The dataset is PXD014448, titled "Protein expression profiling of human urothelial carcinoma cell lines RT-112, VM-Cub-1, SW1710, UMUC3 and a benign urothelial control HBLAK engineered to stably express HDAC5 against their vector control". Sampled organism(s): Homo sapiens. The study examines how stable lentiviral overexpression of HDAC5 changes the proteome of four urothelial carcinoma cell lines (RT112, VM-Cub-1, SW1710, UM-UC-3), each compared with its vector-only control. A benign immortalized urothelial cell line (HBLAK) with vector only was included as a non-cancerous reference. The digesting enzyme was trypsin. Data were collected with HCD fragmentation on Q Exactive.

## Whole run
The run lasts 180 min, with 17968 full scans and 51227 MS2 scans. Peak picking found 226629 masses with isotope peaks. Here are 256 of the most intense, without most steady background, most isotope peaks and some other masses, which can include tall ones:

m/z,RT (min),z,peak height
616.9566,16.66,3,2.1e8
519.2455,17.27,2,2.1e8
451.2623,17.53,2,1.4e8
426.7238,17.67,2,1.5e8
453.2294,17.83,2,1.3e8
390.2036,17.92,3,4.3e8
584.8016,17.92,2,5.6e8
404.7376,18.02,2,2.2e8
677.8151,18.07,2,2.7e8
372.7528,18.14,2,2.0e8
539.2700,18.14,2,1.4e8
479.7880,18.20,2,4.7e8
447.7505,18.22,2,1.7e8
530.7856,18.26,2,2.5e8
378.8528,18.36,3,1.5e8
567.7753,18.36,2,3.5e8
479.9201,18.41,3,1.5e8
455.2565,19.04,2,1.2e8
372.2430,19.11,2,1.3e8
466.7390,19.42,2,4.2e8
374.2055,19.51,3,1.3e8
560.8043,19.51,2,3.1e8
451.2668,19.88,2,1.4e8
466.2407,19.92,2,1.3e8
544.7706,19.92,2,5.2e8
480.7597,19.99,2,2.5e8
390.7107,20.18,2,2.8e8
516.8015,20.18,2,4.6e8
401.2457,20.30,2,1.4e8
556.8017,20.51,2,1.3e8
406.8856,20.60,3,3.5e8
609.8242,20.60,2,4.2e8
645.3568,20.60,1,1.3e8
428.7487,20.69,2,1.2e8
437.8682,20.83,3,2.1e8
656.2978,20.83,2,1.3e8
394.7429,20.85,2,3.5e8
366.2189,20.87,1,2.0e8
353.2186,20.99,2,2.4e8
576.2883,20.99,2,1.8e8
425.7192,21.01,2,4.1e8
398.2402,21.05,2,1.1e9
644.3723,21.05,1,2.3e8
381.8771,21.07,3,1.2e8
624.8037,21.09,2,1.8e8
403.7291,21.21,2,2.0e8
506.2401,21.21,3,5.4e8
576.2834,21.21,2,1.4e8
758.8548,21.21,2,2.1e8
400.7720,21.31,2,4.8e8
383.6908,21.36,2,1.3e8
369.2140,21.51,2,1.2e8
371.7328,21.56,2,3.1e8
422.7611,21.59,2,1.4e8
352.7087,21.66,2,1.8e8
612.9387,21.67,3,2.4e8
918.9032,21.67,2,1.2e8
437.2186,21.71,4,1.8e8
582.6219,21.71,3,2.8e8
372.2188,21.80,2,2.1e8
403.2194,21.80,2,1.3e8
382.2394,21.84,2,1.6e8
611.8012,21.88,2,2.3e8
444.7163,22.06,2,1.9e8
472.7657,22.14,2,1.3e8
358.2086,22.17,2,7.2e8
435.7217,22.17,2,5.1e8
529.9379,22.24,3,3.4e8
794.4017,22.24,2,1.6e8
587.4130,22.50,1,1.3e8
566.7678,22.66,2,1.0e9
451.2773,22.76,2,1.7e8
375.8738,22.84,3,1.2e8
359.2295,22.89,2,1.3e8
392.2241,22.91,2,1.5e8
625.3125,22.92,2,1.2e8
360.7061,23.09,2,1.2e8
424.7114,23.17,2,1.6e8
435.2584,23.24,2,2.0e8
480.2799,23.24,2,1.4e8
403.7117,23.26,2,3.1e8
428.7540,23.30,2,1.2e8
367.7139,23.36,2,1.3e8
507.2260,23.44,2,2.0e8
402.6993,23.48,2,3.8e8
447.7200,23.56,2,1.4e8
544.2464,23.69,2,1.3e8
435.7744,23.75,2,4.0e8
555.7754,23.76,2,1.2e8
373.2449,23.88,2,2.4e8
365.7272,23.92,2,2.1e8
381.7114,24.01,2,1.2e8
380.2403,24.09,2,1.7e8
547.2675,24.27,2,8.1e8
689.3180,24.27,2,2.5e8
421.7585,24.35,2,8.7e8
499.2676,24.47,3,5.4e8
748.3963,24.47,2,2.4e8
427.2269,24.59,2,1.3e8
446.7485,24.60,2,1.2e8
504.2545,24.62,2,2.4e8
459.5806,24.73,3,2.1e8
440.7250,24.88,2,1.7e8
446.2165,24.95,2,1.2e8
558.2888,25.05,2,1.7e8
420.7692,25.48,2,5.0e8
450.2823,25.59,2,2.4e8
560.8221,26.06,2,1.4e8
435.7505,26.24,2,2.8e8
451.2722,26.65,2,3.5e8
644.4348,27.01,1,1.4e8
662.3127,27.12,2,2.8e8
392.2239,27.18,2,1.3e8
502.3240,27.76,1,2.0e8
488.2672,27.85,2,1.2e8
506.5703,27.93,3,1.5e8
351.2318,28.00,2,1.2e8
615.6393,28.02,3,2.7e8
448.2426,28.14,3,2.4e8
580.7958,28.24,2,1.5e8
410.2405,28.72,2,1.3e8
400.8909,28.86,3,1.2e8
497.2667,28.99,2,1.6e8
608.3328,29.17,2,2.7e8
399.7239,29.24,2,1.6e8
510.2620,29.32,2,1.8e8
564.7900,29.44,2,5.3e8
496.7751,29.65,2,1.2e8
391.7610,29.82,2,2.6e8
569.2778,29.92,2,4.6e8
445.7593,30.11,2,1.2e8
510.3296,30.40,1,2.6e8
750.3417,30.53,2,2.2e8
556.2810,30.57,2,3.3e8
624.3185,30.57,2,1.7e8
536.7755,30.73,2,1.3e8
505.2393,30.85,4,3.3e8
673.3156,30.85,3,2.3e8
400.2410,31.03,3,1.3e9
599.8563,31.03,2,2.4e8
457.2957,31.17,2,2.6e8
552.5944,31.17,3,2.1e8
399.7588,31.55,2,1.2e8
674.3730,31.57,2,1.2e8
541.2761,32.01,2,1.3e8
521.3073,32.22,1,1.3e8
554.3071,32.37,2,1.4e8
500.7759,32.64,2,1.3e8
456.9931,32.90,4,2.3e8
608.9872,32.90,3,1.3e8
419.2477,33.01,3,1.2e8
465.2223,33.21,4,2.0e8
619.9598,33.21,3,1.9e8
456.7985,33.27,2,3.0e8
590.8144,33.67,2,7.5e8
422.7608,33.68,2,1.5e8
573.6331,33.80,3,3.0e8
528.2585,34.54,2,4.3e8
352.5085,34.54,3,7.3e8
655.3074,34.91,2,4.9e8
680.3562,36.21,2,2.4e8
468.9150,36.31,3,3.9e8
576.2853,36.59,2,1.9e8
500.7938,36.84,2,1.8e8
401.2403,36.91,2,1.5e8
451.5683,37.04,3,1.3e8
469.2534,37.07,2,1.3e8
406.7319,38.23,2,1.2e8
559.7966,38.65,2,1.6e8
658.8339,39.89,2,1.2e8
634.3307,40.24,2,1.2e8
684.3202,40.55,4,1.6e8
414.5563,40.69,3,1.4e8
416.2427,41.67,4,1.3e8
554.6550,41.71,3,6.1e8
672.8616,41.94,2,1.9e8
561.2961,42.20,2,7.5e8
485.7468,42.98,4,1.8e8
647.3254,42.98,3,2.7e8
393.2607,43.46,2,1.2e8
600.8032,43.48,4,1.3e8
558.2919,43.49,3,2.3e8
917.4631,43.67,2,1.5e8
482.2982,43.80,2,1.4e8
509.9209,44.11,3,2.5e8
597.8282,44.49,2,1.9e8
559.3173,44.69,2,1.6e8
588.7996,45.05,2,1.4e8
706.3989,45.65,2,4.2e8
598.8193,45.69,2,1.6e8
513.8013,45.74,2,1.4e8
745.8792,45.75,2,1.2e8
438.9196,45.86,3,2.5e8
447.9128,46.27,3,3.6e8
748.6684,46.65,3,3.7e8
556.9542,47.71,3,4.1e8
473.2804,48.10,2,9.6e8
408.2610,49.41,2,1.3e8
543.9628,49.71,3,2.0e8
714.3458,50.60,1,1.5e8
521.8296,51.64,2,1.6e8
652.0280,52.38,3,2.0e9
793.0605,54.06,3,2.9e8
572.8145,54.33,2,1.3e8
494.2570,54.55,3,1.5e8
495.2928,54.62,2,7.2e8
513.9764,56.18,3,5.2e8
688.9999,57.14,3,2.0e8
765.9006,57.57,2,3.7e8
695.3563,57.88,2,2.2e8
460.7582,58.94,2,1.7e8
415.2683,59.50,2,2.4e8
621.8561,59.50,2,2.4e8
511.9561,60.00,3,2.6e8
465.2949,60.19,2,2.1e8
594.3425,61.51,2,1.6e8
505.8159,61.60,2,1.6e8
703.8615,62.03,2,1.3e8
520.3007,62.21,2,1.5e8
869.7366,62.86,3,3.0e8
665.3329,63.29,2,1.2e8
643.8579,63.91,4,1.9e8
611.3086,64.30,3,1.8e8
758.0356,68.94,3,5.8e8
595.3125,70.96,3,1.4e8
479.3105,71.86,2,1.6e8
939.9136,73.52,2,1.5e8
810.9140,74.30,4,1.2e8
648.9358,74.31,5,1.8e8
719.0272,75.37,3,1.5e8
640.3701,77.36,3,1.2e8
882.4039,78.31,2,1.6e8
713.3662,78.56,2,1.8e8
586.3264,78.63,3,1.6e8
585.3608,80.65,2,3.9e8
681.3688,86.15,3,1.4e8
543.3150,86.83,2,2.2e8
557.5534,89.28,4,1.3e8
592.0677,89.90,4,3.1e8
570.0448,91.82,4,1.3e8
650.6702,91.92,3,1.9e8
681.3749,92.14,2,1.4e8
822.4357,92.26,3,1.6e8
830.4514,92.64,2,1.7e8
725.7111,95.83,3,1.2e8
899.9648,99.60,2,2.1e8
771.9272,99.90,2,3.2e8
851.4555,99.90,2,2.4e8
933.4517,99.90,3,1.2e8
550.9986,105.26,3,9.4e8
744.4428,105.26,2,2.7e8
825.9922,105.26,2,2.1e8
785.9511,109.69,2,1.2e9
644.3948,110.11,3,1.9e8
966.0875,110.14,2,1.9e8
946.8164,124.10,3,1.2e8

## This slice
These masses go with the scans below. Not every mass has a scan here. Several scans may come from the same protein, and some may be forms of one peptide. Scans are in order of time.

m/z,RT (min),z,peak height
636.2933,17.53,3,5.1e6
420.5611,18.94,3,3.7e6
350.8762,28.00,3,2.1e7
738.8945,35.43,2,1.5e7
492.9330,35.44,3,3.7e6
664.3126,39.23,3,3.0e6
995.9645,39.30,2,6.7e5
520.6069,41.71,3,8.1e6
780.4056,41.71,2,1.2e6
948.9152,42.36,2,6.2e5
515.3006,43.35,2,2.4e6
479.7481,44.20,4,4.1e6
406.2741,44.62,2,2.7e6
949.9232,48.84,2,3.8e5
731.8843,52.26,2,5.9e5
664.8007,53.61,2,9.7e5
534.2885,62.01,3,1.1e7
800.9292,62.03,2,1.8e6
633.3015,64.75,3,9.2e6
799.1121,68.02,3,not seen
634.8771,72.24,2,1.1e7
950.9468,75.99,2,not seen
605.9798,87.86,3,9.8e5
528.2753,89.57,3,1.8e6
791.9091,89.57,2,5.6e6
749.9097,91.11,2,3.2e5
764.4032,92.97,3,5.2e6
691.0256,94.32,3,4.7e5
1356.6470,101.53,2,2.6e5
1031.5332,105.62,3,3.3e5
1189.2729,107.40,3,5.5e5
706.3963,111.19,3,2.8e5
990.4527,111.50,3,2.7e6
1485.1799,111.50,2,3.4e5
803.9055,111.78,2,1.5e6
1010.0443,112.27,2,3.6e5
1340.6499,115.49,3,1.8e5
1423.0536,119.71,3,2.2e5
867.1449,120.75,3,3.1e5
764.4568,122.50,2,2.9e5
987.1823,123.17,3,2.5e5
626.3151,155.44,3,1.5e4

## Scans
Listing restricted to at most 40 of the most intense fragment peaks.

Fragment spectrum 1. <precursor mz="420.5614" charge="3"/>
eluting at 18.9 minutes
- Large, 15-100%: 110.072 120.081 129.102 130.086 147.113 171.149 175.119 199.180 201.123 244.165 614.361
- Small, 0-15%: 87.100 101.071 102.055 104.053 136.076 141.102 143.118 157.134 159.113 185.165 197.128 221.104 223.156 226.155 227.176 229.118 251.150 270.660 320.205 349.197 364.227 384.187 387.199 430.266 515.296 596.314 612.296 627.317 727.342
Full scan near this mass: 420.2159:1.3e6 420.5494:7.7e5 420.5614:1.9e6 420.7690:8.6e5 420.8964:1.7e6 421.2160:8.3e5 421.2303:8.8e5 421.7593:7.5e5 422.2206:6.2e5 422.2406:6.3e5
Identified fragments:
ion	m/z
y1 +R	175.119
b3 +ERT	387.199
b4 +K	515.296
b5 +V	614.361
a1	102.055
Likeliest peptide: ERTKVEEVNR (prob. 0.75)
Protein: FYVE and coiled-coil domain-containing protein 1 (FYCO1, Q9BQS8), if the peptide is right

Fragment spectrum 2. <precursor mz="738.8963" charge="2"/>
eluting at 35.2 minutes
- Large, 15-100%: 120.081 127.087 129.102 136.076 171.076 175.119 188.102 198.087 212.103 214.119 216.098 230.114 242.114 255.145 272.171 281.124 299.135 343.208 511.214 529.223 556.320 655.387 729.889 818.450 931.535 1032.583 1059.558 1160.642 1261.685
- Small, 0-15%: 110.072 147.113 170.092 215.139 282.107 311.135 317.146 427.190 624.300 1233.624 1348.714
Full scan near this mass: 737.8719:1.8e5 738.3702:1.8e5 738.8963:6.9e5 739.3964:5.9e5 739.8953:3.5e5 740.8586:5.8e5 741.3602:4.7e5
Identified fragments:
ion	m/z
y1 +R	175.119
y2 +P	272.171
y3 +A	343.208
y5 +NV	556.320
y6 +V	655.387
y7 +Y	818.450
y8 +L	931.535
y9 +T	1032.583
y10 +Q	1160.642
y11 +T	1261.685
y12 +S	1348.714
b2 +QS	216.098
b3 +T	317.146
y2-NH3	255.145
b2-H2O	198.087
b3-H2O	299.135
b4-H2O	427.190
b5-NH3	529.223
a2	188.102
parent-H2O^2	729.889
int(TQ-H2O)	212.103
int(VN)	214.119
int(TL)	215.139
int(TQ)	230.114
immonium Y	136.076
Likeliest peptide: QSTQTLYVNVAPR (prob. 0.99)
Protein: Vascular cell adhesion protein 1 (VCAM1, P19320)

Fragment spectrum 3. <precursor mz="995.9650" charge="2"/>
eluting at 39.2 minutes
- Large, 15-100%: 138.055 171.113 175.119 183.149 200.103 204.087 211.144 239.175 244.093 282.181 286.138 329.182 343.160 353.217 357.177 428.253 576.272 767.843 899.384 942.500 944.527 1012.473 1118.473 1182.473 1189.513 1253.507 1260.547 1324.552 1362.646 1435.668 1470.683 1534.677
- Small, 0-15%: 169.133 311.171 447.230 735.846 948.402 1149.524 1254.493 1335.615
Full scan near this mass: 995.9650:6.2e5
Identified fragments:
ion	m/z
y1 +R	175.119
y7	899.384
y8 +L	1012.473
y9 +H	1149.524
y12 +TGQ	1435.668
b2 +AQ	200.103
y10-NH3	1260.547
Likeliest peptide: AQLDQTGQHLFC(cam)VC(cam)GTR (prob. 0.90)
Protein: Transducin beta-like protein 3 (TBL3, Q12788)

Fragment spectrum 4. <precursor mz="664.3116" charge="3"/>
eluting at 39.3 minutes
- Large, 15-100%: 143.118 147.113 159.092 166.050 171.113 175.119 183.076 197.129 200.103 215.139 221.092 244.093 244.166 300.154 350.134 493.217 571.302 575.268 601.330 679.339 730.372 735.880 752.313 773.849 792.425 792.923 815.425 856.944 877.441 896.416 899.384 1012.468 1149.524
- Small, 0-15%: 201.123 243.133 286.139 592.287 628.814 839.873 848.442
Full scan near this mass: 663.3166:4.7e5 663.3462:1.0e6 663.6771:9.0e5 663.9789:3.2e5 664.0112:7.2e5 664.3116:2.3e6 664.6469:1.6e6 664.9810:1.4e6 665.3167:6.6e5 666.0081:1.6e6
The same neutral mass as scan 3, in a different charge state and at about the same time. The peaks in common include that scan's b2, y1, y7, y8 and y9.
Identified fragments:
ion	m/z
y1 +R	175.119
y4 +C(cam)GT	493.217
y5 +V	592.287
y6 +C(cam)	752.313
y7 +F	899.384
y8 +L	1012.468
y9 +H	1149.524
y9^2	575.268
y14^2	839.873
y15^2 +L	896.416
b2 +AQ	200.103
y13-NH3^2	773.849
b2-NH3	183.076
Likeliest peptide: AQLDQTGQHLFC(cam)VC(cam)GTR (prob. 0.99)
Protein: Transducin beta-like protein 3 (TBL3, Q12788)

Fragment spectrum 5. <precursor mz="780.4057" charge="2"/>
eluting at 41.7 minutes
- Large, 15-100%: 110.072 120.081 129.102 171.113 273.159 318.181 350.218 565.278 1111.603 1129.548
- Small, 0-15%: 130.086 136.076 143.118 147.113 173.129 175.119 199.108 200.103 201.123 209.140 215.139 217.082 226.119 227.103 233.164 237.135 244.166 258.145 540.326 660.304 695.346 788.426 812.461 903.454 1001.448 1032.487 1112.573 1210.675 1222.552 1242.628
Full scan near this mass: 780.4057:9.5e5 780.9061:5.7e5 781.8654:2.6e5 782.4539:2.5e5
Identified fragments:
ion	m/z
y1 +K	147.113
y6	788.426
y7 +D	903.454
y8 +E	1032.487
y9 +P	1129.548
y9^2	565.278
y10 +L	1242.628
b2 +GL	171.113
b3 +F	318.181
y1-H2O	129.102
y1-NH3	130.086
y2-H2O	258.145
a2	143.118
int(PE-CO)	199.108
int(PE)	227.103
immonium F	120.081
Likeliest peptide: GLFLPEDENLREK (prob. 0.99)
Protein: Aspartyl/asparaginyl beta-hydroxylase (ASPH, Q12797)

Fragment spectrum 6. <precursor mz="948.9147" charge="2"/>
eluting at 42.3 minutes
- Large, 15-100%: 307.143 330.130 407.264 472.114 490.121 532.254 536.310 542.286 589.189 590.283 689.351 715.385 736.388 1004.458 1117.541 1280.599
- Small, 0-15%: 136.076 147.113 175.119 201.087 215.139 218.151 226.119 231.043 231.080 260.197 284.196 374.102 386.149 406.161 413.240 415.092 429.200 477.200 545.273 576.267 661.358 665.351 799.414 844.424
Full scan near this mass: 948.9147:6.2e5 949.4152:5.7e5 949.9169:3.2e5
Identified fragments:
ion	m/z
y1 +R	175.119
y5	545.273
y7 +GI	715.385
y8 +E	844.424
y9 +C(cam)	1004.458
y10 +L	1117.541
y11 +Y	1280.599
b3 +M(ox)ED(-h2o)	374.102
immonium Y	136.076
Likeliest peptide: M(ox)ED(-h2o)SGVYLC(cam)EGINQAGR (prob. 0.60); alternatively M(ox)E(-h2o)DSGVYLC(cam)EGINQAGR (prob. 0.25); alternatively M(ox)EDS(-h2o)GVYLC(cam)EGINQAGR (prob. 0.05)
Too few site-determining ions to place the modification firmly.
Protein: Vascular cell adhesion protein 1 (VCAM1, P19320)

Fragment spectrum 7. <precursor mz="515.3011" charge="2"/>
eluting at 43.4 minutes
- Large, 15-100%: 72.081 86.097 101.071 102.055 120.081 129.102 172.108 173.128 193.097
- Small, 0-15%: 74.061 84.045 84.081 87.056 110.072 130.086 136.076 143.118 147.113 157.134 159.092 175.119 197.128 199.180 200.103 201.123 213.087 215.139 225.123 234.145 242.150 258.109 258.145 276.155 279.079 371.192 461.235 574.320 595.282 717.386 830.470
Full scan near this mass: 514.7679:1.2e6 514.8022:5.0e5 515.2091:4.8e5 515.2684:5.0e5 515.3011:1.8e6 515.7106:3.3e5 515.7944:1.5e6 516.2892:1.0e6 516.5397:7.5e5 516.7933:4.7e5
Identified fragments:
ion	m/z
y1 +K	147.113
y2 +E	276.155
b2 +QL	242.150
y1-H2O	129.102
y1-NH3	130.086
y2-H2O	258.145
b2-NH3	225.123
a1	101.071
immonium E-H2O	84.045
immonium K-NH3	84.081
immonium L/I	86.097
immonium E	102.055
Likeliest peptide: QLQISIAEK (prob. 0.45)

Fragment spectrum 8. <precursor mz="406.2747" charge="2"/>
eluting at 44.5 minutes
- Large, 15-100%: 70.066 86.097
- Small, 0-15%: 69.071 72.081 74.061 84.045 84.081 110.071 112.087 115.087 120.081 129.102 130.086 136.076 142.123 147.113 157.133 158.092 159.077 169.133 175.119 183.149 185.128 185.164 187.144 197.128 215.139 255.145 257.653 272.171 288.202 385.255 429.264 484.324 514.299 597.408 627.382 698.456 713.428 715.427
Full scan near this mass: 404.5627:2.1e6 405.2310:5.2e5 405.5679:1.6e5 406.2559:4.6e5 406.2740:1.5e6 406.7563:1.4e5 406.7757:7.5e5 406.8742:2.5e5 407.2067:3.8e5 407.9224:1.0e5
Identified fragments:
ion	m/z
y1 +R	175.119
y2 +P	272.171
y3 +I	385.255
y4 +V	484.324
y5 +I	597.408
y6 +T	698.456
b2 +IT	215.139
y1-NH3	158.092
y2-NH3	255.145
b2-H2O	197.128
a2	187.144
immonium P	70.066
immonium V	72.081
immonium T	74.061
immonium L/I	86.097
immonium R-NH3	112.087
Likeliest peptide: ITIVIPR (prob. 0.99)
Protein: Reelin (RELN, P78509)

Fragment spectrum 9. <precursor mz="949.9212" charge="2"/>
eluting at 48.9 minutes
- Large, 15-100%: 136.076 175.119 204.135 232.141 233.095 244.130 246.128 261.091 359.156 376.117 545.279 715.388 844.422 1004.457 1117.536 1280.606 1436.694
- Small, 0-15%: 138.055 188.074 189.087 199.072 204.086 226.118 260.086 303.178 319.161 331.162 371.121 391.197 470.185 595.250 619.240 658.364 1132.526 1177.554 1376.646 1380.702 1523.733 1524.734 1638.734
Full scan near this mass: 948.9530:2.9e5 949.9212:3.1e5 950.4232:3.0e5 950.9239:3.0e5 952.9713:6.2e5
Identified fragments:
ion	m/z
y1 +R	175.119
y2 +G	232.141
y3 +A	303.178
y5 +NQ	545.279
y6 +I	658.364
y7 +G	715.388
y8 +E	844.422
y9 +C(cam)	1004.457
y10 +L	1117.536
y11 +Y	1280.606
y13 +GV	1436.694
y14 +S	1523.733
b2 +ME	261.091
b3 +D	376.117
b6 +SGV	619.240
a2	233.095
int(SGV-H2O)	226.118
int(SGV)	244.130
int(DSG)	260.086
int(DSGV)	359.156
immonium Y	136.076
y14 M+1	1524.734
Likeliest peptide: MEDSGVYLC(cam)EGINQAGR (prob. 0.99)
Protein: Vascular cell adhesion protein 1 (VCAM1, P19320)

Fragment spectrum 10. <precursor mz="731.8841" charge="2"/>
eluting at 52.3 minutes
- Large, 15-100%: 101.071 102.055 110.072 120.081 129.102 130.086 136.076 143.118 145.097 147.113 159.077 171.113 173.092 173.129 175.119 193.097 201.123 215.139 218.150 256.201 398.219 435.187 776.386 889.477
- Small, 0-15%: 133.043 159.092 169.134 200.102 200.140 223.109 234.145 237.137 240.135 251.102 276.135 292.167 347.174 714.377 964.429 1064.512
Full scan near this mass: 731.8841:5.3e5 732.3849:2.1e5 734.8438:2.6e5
Identified fragments:
ion	m/z
y1 +R	175.119
y7	776.386
y8 +I	889.477
b2 +QA	200.102
b3 +F	347.174
a1	101.071
immonium E	102.055
immonium F	120.081
Likeliest peptide: QAFQVILSESANR (prob. 0.90)
Protein: Mitoguardin 1 (MIGA1, Q8NAN2)

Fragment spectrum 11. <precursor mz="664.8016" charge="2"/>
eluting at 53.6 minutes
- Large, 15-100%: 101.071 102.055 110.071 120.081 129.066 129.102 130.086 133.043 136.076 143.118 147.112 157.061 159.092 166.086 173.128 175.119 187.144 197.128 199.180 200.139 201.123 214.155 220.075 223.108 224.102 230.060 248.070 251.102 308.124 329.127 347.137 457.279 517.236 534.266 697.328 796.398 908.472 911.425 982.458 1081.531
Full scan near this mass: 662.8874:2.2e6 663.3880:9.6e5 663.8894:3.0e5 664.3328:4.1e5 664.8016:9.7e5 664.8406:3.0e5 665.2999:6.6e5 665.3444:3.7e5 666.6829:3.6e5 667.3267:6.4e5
Identified fragments:
ion	m/z
y1 +R	175.119
y4 +PFD	534.266
y5 +Y	697.328
y6 +V	796.398
y7 +D	911.425
y8 +A	982.458
y9 +V	1081.531
b2 +C(cam)S	248.070
b3 +V	347.137
y4-NH3	517.236
b2-H2O	230.060
b3-H2O	329.127
a1	133.043
a2	220.075
immonium F	120.081
immonium Y	136.076
Likeliest peptide: C(cam)SVADVYPFDR (prob. 0.99)
Protein: Vascular cell adhesion protein 1 (VCAM1, P19320)

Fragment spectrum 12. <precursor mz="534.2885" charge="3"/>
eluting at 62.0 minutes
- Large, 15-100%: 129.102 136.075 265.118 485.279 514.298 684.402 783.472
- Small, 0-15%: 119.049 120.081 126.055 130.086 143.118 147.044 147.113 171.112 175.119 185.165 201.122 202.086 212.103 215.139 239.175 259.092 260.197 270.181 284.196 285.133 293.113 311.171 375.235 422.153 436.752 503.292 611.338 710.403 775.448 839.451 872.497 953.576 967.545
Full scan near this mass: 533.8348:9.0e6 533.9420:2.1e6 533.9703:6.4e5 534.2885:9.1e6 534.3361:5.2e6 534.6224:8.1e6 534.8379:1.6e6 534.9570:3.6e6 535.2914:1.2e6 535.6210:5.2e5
Identified fragments:
ion	m/z
y1 +K	147.113
y2 +I	260.197
y5 +STY	611.338
y6 +V	710.403
y7 +E	839.451
y8 +K	967.545
b2 +YE	293.113
b3 +E	422.153
y1-H2O	129.102
y1-NH3	130.086
a2	265.118
immonium Y	136.075
Likeliest peptide: YEEIVKEVSTYIK (prob. 0.99)
Protein: Elongation factor 1-alpha 1 (EEF1A1, P68104) (or a close relative)

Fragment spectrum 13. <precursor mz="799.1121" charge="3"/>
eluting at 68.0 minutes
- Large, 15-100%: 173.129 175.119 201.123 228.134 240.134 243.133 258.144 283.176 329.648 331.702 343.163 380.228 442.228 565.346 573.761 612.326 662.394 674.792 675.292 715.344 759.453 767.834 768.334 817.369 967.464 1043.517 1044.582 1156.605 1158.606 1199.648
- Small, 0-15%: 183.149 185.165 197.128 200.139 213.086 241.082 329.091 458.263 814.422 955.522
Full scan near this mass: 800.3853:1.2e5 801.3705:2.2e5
Identified fragments:
ion	m/z
y1 +R	175.119
y9	955.522
y11 +PF	1199.648
b2 +KE	258.144
b2-H2O	240.134
Likeliest peptide: KEVELIVQEKPFTVEISPGPR (prob. 0.60)
Protein: Vascular cell adhesion protein 1 (VCAM1, P19320), if the peptide is right

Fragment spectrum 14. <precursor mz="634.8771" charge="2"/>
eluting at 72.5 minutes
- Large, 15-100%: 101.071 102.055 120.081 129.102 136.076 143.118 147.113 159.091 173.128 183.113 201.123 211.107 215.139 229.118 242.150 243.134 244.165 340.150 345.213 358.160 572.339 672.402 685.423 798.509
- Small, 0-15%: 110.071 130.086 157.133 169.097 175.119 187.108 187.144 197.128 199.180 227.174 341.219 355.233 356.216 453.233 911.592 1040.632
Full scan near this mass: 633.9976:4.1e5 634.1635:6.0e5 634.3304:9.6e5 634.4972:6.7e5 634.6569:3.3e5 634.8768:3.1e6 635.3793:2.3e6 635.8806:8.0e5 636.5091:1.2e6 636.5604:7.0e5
Identified fragments:
ion	m/z
y1 +K	147.113
y2 +P	244.165
y3 +T	345.213
y5 +QV	572.339
y6 +I	685.423
y7 +I	798.509
y8 +L	911.592
y9 +E	1040.632
b2 +EV	229.118
b3 +E	358.160
y1-H2O	129.102
y1-NH3	130.086
b2-H2O	211.107
b3-H2O	340.150
b4-H2O	453.233
a1	102.055
a2	201.123
int(LI-CO)	199.180
int(EL-CO)	215.139
int(LI)	227.174
int(IQ)	242.150
int(EL)	243.134
int(IQV)	341.219
int(IIQ)	355.233
int(ELI)	356.216
immonium Q	101.071
Likeliest peptide: EVELIIQVTPK (prob. 0.99)
Protein: Vascular cell adhesion protein 1 (VCAM1, P19320)

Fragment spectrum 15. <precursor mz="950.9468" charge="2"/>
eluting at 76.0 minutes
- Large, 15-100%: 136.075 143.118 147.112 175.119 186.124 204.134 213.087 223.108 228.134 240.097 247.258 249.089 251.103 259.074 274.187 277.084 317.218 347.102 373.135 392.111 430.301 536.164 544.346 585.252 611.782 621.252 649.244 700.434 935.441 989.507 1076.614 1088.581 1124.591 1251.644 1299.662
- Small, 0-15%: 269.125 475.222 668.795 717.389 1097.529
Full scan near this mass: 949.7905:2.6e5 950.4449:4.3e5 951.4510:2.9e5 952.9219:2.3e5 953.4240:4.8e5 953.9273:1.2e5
Identified fragments:
ion	m/z
y1 +K	147.112
y2 +G	204.134
y3 +I	317.218
y4 +L	430.301
y5 +N	544.346
y7 +GV	700.434
y9 +C(cam)E	989.507
y10 +V	1088.581
y11 +Y	1251.644
b2 +M(ox)E	277.084
b3 +D	392.111
b5 +SG	536.164
b6 +I	649.244
y2-H2O	186.124
b2-CH4SO	213.087
b2-H2O	259.074
b6-CH4SO	585.252
a2	249.089
a6	621.252
int(NL)	228.134
int(C(cam)EG)	347.102
immonium Y	136.075
Likeliest peptide: M(ox)EDSGIYVC(cam)EGVNLIGK selected as M+1 (prob. 0.99)
Protein: Vascular cell adhesion protein 1 (VCAM1, P19320)

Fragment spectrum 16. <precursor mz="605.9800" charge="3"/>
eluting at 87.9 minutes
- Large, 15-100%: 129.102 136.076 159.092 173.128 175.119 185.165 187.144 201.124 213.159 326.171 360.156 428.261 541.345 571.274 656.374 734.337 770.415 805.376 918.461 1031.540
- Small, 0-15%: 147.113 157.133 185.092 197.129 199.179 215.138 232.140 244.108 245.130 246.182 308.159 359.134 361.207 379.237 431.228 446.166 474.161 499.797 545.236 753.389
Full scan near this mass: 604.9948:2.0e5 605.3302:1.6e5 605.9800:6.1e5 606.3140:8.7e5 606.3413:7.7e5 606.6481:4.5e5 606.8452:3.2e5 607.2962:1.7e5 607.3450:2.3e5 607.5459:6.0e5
Identified fragments:
ion	m/z
y1 +R	175.119
y4 +C(cam)HV	571.274
y5 +Y	734.337
y6 +A	805.376
y7 +L	918.461
y8 +I	1031.540
b2 +VL	213.159
a2	185.165
int(GW)	244.108
int(DGW)	359.134
int(DDGW)	474.161
immonium Y	136.076
immonium W	159.092
Likeliest peptide: VLVDDGWILAYC(cam)HVR (prob. 0.99)
Protein: Prolyl endopeptidase-like (PREPL, Q4J6C6)

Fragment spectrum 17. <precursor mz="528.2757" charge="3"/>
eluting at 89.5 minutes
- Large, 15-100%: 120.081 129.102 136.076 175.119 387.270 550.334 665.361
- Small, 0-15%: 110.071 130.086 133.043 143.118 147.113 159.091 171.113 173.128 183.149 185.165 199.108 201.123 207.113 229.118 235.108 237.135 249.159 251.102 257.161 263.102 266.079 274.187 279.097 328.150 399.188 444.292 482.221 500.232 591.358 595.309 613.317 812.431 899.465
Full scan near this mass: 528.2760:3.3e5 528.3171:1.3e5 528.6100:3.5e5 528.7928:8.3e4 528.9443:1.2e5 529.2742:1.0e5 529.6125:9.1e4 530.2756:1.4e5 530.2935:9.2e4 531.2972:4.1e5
Identified fragments:
ion	m/z
y1 +R	175.119
y2 +V	274.187
y3 +I	387.270
y4 +Y	550.334
y5 +D	665.361
y6 +F	812.431
y7 +S	899.465
b2 +TP	199.108
b5 +TEA	500.232
b6 +L	613.317
y2-NH3	257.161
b5-H2O	482.221
b6-H2O	595.309
a2	171.113
int(SF-CO)	207.113
int(SF)	235.108
int(DY-CO)	251.102
int(FD)	263.102
int(DY)	279.097
int(PTE)	328.150
int(PTEA)	399.188
immonium F	120.081
immonium Y	136.076
Likeliest peptide: TPTEALASFDYIVR (prob. 0.99)
Protein: Prostaglandin E synthase 2 (PTGES2, Q9H7Z7)

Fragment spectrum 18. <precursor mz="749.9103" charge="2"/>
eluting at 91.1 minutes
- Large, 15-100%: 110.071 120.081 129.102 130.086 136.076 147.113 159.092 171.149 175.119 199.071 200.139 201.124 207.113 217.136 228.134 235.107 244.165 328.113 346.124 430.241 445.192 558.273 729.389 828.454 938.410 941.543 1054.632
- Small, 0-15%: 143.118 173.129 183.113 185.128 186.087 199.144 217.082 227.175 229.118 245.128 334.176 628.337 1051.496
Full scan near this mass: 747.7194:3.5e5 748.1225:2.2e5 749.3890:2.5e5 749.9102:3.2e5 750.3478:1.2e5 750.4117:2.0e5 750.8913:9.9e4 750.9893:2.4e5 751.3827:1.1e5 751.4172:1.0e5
Identified fragments:
ion	m/z
y1 +R	175.119
y4 +PGT	430.241
y7 +GLE	729.389
y8 +V	828.454
y9 +L	941.543
y10 +L	1054.632
b2 +DT	217.082
b3 +E	346.124
b4 +V	445.192
b5 +L	558.273
b2-H2O	199.071
b3-H2O	328.113
Likeliest peptide: DTEVLLVGLEPGTR (prob. 0.99)
Protein: Receptor-type tyrosine-protein phosphatase eta (PTPRJ, Q12913)

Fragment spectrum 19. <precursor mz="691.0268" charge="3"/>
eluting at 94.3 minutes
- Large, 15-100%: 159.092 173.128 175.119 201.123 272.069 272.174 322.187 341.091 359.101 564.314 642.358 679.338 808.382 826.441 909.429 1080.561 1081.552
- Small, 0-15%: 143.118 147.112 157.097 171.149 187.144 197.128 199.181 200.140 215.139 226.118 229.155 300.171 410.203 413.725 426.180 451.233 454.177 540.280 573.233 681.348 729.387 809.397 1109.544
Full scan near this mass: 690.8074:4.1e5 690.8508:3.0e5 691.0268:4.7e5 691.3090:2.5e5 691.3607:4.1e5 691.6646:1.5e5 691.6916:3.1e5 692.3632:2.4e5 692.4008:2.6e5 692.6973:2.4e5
Identified fragments:
ion	m/z
y1 +R	175.119
y5	642.358
y6 +S	729.387
y7 +P	826.441
y7^2	413.725
immonium W	159.092
Likeliest peptide: YGAASGVVPGSLWPSPEQLR (prob. 0.60)
Protein: Large ribosomal subunit protein mL64 (GADD45GIP1, Q8TAE8), if the peptide is right

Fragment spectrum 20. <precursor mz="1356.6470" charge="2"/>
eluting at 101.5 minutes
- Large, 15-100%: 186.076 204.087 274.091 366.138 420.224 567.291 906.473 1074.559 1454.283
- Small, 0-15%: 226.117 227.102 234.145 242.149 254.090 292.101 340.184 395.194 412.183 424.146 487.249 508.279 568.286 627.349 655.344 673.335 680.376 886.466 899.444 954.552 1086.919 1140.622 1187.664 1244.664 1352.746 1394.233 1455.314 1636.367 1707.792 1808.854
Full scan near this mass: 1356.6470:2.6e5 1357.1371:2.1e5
Identified fragments:
ion	m/z
y2 +SK	234.145
y3 +W	420.224
y4 +F	567.291
y5 +I	680.376
y7 +PE	906.473
y9 +PA	1074.559
y11 +GL	1244.664
y15	1707.792
y16 +T	1808.854
b2 +LQ	242.149
int(PEI)	340.184
int(PAPE)	395.194
int(PAPEI)	508.279
int(PAPEIF)	655.344
int(PEIFW)	673.335
Likeliest peptide: LQEGGSVTMTC(cam)SSEGLPAPEIFWSK selected as M+1 (prob. 0.90)
Protein: Vascular cell adhesion protein 1 (VCAM1, P19320)

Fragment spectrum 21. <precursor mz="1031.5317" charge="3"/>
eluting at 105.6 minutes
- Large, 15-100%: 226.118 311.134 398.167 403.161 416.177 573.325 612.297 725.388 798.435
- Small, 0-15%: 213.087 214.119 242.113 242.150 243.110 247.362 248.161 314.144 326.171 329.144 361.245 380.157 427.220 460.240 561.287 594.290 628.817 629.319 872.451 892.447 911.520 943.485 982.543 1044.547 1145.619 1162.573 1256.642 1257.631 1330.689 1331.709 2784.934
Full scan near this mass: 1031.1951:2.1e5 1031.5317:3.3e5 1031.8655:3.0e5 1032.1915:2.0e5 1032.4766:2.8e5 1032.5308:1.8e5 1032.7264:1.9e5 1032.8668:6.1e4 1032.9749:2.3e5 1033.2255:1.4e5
Identified fragments: no assignments
Likeliest peptide: no reliable match

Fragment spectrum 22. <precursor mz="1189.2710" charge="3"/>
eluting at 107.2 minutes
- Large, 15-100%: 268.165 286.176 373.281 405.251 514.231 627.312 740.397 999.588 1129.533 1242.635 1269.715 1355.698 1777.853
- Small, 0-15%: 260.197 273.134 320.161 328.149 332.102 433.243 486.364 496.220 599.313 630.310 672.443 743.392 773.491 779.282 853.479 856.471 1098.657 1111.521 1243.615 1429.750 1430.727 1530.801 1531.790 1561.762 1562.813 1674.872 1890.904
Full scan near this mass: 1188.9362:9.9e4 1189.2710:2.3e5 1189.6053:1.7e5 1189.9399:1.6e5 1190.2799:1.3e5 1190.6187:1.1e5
Identified fragments:
ion	m/z
y2 +LK	260.197
y3 +I	373.281
y4 +I	486.364
y5 +W	672.443
y6 +T	773.491
y8 +PE	999.588
y9 +V	1098.657
y11 +GN	1269.715
y12 +C(cam)	1429.750
y13 +T	1530.801
y15 +SC(cam)	1777.853
b3 +LTA	286.176
b4 +F	433.243
b15	1561.762
b16 +I	1674.872
b3-H2O	268.165
b6-H2O	599.313
a4	405.251
int(TAF)	320.161
int(PET)	328.149
int(C(cam)GN)	332.102
int(PETW)	514.231
int(PETWI)	627.312
int(PETWII)	740.397
Likeliest peptide: LTAFPSESVKEGDTVIISC(cam)TC(cam)GNVPETWIILK selected as M+1 (prob. 0.90)
Protein: Vascular cell adhesion protein 1 (VCAM1, P19320)

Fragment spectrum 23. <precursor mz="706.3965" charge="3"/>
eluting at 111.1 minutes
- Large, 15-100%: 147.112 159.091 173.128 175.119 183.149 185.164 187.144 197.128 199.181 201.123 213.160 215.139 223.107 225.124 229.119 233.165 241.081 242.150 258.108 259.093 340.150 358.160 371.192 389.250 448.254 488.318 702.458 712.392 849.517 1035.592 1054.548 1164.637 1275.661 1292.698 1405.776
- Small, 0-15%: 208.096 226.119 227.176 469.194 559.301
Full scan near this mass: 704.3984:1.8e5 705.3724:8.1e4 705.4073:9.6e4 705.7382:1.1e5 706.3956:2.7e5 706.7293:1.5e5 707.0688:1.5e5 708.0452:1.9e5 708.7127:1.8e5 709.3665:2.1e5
Identified fragments:
ion	m/z
y1 +K	147.112
y3 +NK	389.250
y4 +V	488.318
y7 +FTL	849.517
y8 +W	1035.592
y9 +E	1164.637
y10 +Q	1292.698
y11 +I	1405.776
b2 +LQ	242.150
b3 +E	371.192
b6 +EVL	712.392
y10-NH3	1275.661
b2-NH3	225.124
int(VL-CO)	185.164
int(TL-CO)	187.144
int(TL-H2O)	197.128
int(LI-CO)	199.181
int(EV-CO)	201.123
int(VL)	213.160
int(TL)	215.139
int(LI)	227.176
int(EV)	229.119
int(EE-H2O)	241.081
int(QE)	258.108
int(EE)	259.093
int(EEV-H2O)	340.150
int(EEV)	358.160
immonium W	159.091
Likeliest peptide: LQEEVLIQEWFTLVNKK (prob. 0.99)
Protein: EH domain-binding protein 1-like protein 1 (EHBP1L1, Q8N3D4)

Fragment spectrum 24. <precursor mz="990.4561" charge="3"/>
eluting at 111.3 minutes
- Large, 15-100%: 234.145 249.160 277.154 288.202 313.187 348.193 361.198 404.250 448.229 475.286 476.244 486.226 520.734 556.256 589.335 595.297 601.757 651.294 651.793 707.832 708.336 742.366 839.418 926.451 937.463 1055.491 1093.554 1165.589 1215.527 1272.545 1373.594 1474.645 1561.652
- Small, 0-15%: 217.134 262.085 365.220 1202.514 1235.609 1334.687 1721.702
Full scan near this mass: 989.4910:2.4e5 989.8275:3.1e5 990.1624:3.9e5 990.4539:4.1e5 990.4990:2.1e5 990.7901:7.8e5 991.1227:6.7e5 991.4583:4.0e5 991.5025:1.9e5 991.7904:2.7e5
Identified fragments:
ion	m/z
y2 +WR	361.198
y3 +S	448.229
y4 +F	595.297
y5 +F	742.366
y6 +P	839.418
y7 +S	926.451
y8 +E	1055.491
y9 +C(cam)	1215.527
y10 +G	1272.545
y11 +T	1373.594
y12 +T	1474.645
y14 +C(cam)S	1721.702
b2 +YL	277.154
b3 +A	348.193
b5 +QI	589.335
a2	249.160
int(TC(cam))	262.085
int(LAQ)	313.187
Likeliest peptide: YLAQIGDSVSLTC(cam)STTGC(cam)ESPFFSWR (prob. 0.99)
Protein: Vascular cell adhesion protein 1 (VCAM1, P19320)

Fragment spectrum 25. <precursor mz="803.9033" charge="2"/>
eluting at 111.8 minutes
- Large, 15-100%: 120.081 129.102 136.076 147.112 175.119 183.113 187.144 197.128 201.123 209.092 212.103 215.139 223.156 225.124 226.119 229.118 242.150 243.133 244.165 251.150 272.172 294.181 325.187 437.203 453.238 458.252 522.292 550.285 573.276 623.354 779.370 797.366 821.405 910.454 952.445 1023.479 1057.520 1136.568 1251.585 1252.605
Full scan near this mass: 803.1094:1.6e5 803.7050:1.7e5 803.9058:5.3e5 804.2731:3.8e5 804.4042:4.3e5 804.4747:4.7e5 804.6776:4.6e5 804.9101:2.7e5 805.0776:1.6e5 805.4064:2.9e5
Identified fragments:
ion	m/z
y1 +R	175.119
y6	821.405
y7 +M	952.445
y8 +A	1023.479
y9 +L	1136.568
y10 +D	1251.585
b2 +EL	243.133
b2-H2O	225.124
b4-H2O	453.238
a2	215.139
immonium F	120.081
Likeliest peptide: ELLDLAMQNAWFR (prob. 0.80)

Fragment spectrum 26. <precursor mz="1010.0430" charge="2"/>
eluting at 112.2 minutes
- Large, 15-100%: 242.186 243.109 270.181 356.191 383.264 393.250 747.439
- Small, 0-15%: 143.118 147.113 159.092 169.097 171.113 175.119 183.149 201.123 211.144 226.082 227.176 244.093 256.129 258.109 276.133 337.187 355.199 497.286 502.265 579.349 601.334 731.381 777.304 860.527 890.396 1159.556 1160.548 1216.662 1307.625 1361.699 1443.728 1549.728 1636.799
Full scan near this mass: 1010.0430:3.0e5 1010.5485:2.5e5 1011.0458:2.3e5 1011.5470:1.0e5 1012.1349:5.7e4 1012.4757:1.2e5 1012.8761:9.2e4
Identified fragments:
ion	m/z
y1 +K	147.113
y3 +FV	393.250
y5 +SV	579.349
y7 +PA	747.439
y8 +I	860.527
y12	1361.699
y14 +FQ	1636.799
b2 +(cam)-VL	270.181
b3 +I	383.264
b9	1159.556
a2	242.186
int(PA)	169.097
int(IP-CO)	183.149
int(IP)	211.144
int(EN-H2O)	226.082
int(LI)	227.176
int(EN)	244.093
int(PAS)	256.129
int(QE)	258.109
int(FQ)	276.133
int(PASV)	355.199
int(PASVF)	502.265
int(PASVFV)	601.334
Likeliest peptide: (cam)-VLIFQEENEIPASVFVK (prob. 0.70)
Protein: Caveolae-associated protein 2 (CAVIN2, O95810), if the peptide is right

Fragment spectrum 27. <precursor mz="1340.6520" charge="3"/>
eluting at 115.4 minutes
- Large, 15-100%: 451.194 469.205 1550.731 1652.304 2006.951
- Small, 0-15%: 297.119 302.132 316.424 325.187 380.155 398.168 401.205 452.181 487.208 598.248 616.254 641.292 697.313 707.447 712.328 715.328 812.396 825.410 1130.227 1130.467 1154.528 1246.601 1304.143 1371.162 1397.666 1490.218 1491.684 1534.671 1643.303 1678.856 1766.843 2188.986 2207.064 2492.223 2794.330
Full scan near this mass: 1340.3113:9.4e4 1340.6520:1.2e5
Identified fragments:
ion	m/z
y5	641.292
y6 +A	712.328
y7 +L	825.410
y10 +AEE	1154.528
y14	1550.731
y15 +K	1678.856
y18 +AEQ	2006.951
y20 +TV	2207.064
y23 +GEV	2492.223
y23^2	1246.601
y24^2 +D	1304.143
y27^2 +WSV	1490.218
y30^2 +PNL	1652.304
b5	487.208
b6 +E	616.254
b7 +V	715.328
y30-H2O^2	1643.303
b3-H2O	297.119
b4-H2O	398.168
b5-H2O	469.205
b6-H2O	598.248
b7-H2O	697.313
int(TAE)	302.132
int(PNL)	325.187
int(TAEV)	401.205
Likeliest peptide: EGQTAEVPNLWSVDGEVTVAEQKPGEIAEELASSYER selected as M+2 (prob. 0.90)
Protein: Sorting nexin-29 (SNX29, Q8TEQ0)

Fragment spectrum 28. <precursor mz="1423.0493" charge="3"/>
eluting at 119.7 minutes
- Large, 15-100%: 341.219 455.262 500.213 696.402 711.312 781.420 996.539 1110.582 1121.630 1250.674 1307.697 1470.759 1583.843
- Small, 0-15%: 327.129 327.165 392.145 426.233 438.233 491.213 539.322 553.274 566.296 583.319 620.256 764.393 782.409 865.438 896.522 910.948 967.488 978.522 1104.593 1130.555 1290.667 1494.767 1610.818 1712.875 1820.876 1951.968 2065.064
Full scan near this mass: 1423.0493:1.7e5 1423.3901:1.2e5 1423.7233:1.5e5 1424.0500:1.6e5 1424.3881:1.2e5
Identified fragments:
ion	m/z
y3 +PPK	341.219
y4 +N	455.262
y5 +Q	583.319
y6 +L	696.402
y8 +TV	896.522
y10 +PQ	1121.630
y11 +E	1250.674
y12 +G	1307.697
y13 +Y	1470.759
y14 +I	1583.843
y15 +E	1712.875
b7	782.409
b9 +TL	996.539
b10 +N	1110.582
b13 +PTW	1494.767
b17	1951.968
b18 +I	2065.064
y4-NH3	438.233
y5-NH3	566.296
b7-H2O	764.393
b8-H2O	865.438
b9-H2O	978.522
b12-H2O	1290.667
b16-H2O	1820.876
b16-H2O^2	910.948
b17-H2O^2	967.488
int(PQT)	327.165
int(FDE)	392.145
int(TLNP)	426.233
int(FDEV)	491.213
int(PTWD)	500.213
int(PQTVL)	539.322
Likeliest peptide: TTEIIHSTLNPTWDQTIIFDEVEIYGEPQTVLQNPPK (prob. 0.90)
Protein: Myoferlin (MYOF, Q9NZM1)

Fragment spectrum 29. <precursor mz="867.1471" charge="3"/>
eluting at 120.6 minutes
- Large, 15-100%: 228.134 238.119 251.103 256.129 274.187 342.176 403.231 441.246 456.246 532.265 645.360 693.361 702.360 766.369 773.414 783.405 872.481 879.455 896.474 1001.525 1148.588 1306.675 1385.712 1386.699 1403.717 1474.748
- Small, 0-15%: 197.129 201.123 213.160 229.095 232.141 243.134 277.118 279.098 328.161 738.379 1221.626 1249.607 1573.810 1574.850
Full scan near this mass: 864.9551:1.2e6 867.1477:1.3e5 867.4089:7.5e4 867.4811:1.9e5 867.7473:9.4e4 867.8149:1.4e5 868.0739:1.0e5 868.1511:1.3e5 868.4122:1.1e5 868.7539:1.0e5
Identified fragments: no assignments
Likeliest peptide: no confident match

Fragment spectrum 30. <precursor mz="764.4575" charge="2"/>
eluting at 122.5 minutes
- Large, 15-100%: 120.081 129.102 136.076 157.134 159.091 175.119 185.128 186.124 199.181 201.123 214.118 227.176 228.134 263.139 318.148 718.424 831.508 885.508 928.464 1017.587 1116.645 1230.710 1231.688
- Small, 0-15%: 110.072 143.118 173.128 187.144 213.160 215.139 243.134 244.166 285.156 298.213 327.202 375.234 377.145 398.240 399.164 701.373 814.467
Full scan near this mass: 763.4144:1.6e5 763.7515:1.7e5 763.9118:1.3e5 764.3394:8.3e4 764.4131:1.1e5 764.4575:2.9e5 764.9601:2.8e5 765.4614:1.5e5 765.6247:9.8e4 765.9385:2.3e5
Identified fragments:
ion	m/z
y1 +R	175.119
y6	718.424
y7 +I	831.508
y8 +W	1017.587
b2 +AL	185.128
b3 +I	298.213
a2	157.134
int(NV-CO)	186.124
int(LI-CO)	199.181
int(NV)	214.118
int(LI)	227.176
int(IN)	228.134
int(INV)	327.202
immonium F	120.081
immonium W	159.091
Likeliest peptide: ALINVWIPSVFLR (prob. 0.99)
Protein: Sorting nexin-29 (SNX29, Q8TEQ0)

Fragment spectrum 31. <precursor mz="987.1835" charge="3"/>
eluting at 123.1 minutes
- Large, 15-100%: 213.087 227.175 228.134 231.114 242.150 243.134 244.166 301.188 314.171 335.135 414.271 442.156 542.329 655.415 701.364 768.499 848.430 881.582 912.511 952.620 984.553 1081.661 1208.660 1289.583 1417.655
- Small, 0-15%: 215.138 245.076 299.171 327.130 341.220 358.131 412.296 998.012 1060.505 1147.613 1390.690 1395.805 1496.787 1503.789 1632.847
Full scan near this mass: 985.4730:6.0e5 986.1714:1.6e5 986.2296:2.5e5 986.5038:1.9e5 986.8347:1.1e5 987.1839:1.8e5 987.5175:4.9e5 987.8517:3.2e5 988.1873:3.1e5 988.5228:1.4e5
Identified fragments:
ion	m/z
y2 +PK	244.166
y3 +G	301.188
y4 +I	414.271
y5 +Q	542.329
y6 +I	655.415
y7 +L	768.499
y8 +L	881.582
y9 +A	952.620
y10 +E	1081.661
b4	412.296
b6 +C(cam)E	701.364
b7 +F	848.430
b9 +PD	1060.505
b11 +ND	1289.583
b12 +Q	1417.655
int(PD)	213.087
int(LE-CO)	215.138
int(LL)	227.175
int(NL)	228.134
int(IQ)	242.150
int(LE)	243.134
int(QIG)	299.171
int(LEA)	314.171
int(PDN)	327.130
int(PDND)	442.156
Likeliest peptide: KLGLC(cam)EFPDNDQFSNLEALLIQIGPK (prob. 0.99)
Protein: DNA mismatch repair protein Msh2 (MSH2, P43246)

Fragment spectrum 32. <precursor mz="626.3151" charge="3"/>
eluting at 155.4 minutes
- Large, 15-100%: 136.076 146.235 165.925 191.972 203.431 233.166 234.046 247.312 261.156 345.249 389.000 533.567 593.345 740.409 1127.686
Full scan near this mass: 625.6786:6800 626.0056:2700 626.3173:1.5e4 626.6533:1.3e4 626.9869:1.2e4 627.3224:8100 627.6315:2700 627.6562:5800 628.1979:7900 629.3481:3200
Identified fragments: no assignments
Likeliest peptide: unknown

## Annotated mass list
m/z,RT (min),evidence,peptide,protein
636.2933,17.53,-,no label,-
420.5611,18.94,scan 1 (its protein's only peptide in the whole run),ERTKVEEVNR (uncertain),"FYCO1, if the peptide is right (rests on one peptide)"
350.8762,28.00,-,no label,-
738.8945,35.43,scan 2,QSTQTLYVNVAPR,VCAM1
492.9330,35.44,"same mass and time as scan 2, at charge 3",QSTQTLYVNVAPR,VCAM1
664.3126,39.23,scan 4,AQLDQTGQHLFC(cam)VC(cam)GTR,TBL3
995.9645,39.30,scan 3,AQLDQTGQHLFC(cam)VC(cam)GTR,TBL3
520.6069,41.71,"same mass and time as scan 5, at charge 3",GLFLPEDENLREK,ASPH
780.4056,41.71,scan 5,GLFLPEDENLREK,ASPH
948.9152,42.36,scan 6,M(ox)ED(-h2o)SGVYLC(cam)EGINQAGR (site uncertain),VCAM1
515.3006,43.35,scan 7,QLQISIAEK (only a guess),-
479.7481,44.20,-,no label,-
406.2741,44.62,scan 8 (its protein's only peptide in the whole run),ITIVIPR,RELN (rests on one peptide)
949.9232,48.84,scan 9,MEDSGVYLC(cam)EGINQAGR,VCAM1
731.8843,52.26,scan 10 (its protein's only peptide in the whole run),QAFQVILSESANR,MIGA1 (rests on one peptide)
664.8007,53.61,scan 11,C(cam)SVADVYPFDR,VCAM1
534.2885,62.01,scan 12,YEEIVKEVSTYIK,EEF1A1 (or a close relative)
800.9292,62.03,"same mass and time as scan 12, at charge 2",YEEIVKEVSTYIK,EEF1A1 (or a close relative)
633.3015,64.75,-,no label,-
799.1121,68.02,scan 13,KEVELIVQEKPFTVEISPGPR (uncertain),"VCAM1, if the peptide is right"
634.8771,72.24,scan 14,EVELIIQVTPK,VCAM1
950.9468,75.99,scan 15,M(ox)EDSGIYVC(cam)EGVNLIGK selected as M+1,VCAM1
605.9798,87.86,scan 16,VLVDDGWILAYC(cam)HVR,PREPL
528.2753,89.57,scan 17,TPTEALASFDYIVR,PTGES2
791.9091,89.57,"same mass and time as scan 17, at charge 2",TPTEALASFDYIVR,PTGES2
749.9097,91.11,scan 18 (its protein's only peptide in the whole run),DTEVLLVGLEPGTR,PTPRJ (rests on one peptide)
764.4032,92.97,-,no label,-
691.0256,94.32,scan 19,YGAASGVVPGSLWPSPEQLR (uncertain),"GADD45GIP1, if the peptide is right"
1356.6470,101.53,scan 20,LQEGGSVTMTC(cam)SSEGLPAPEIFWSK selected as M+1,VCAM1
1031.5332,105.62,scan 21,no label,-
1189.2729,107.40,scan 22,LTAFPSESVKEGDTVIISC(cam)TC(cam)GNVPETWIILK selected as M+1,VCAM1
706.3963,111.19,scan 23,LQEEVLIQEWFTLVNKK,EHBP1L1
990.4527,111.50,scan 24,YLAQIGDSVSLTC(cam)STTGC(cam)ESPFFSWR,VCAM1
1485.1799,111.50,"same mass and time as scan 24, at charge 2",YLAQIGDSVSLTC(cam)STTGC(cam)ESPFFSWR,VCAM1
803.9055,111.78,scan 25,ELLDLAMQNAWFR (uncertain),-
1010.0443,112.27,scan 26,(cam)-VLIFQEENEIPASVFVK (uncertain),"CAVIN2, if the peptide is right"
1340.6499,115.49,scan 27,EGQTAEVPNLWSVDGEVTVAEQKPGEIAEELASSYER selected as M+2,SNX29
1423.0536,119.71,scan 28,TTEIIHSTLNPTWDQTIIFDEVEIYGEPQTVLQNPPK,MYOF
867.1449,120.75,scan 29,no label,-
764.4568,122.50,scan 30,ALINVWIPSVFLR,SNX29
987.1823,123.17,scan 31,KLGLC(cam)EFPDNDQFSNLEALLIQIGPK,MSH2
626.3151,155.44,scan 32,no label,-

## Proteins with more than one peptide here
- Scans 2, 6, 9, 11, 14, 15, 20, 22 and 24: 8 peptides of Vascular cell adhesion protein 1 (VCAM1, P19320). These scans cover residues 35-60, 137-147, 236-260, 283-299, 500-512, 571-587, 591-601 and 605-636 of its 739 residues. Scan 13 may belong here too.
- Scans 27 and 30: 2 peptides of Sorting nexin-29 (SNX29, Q8TEQ0). These scans cover residues 554-590 and 656-668 of its 813 residues.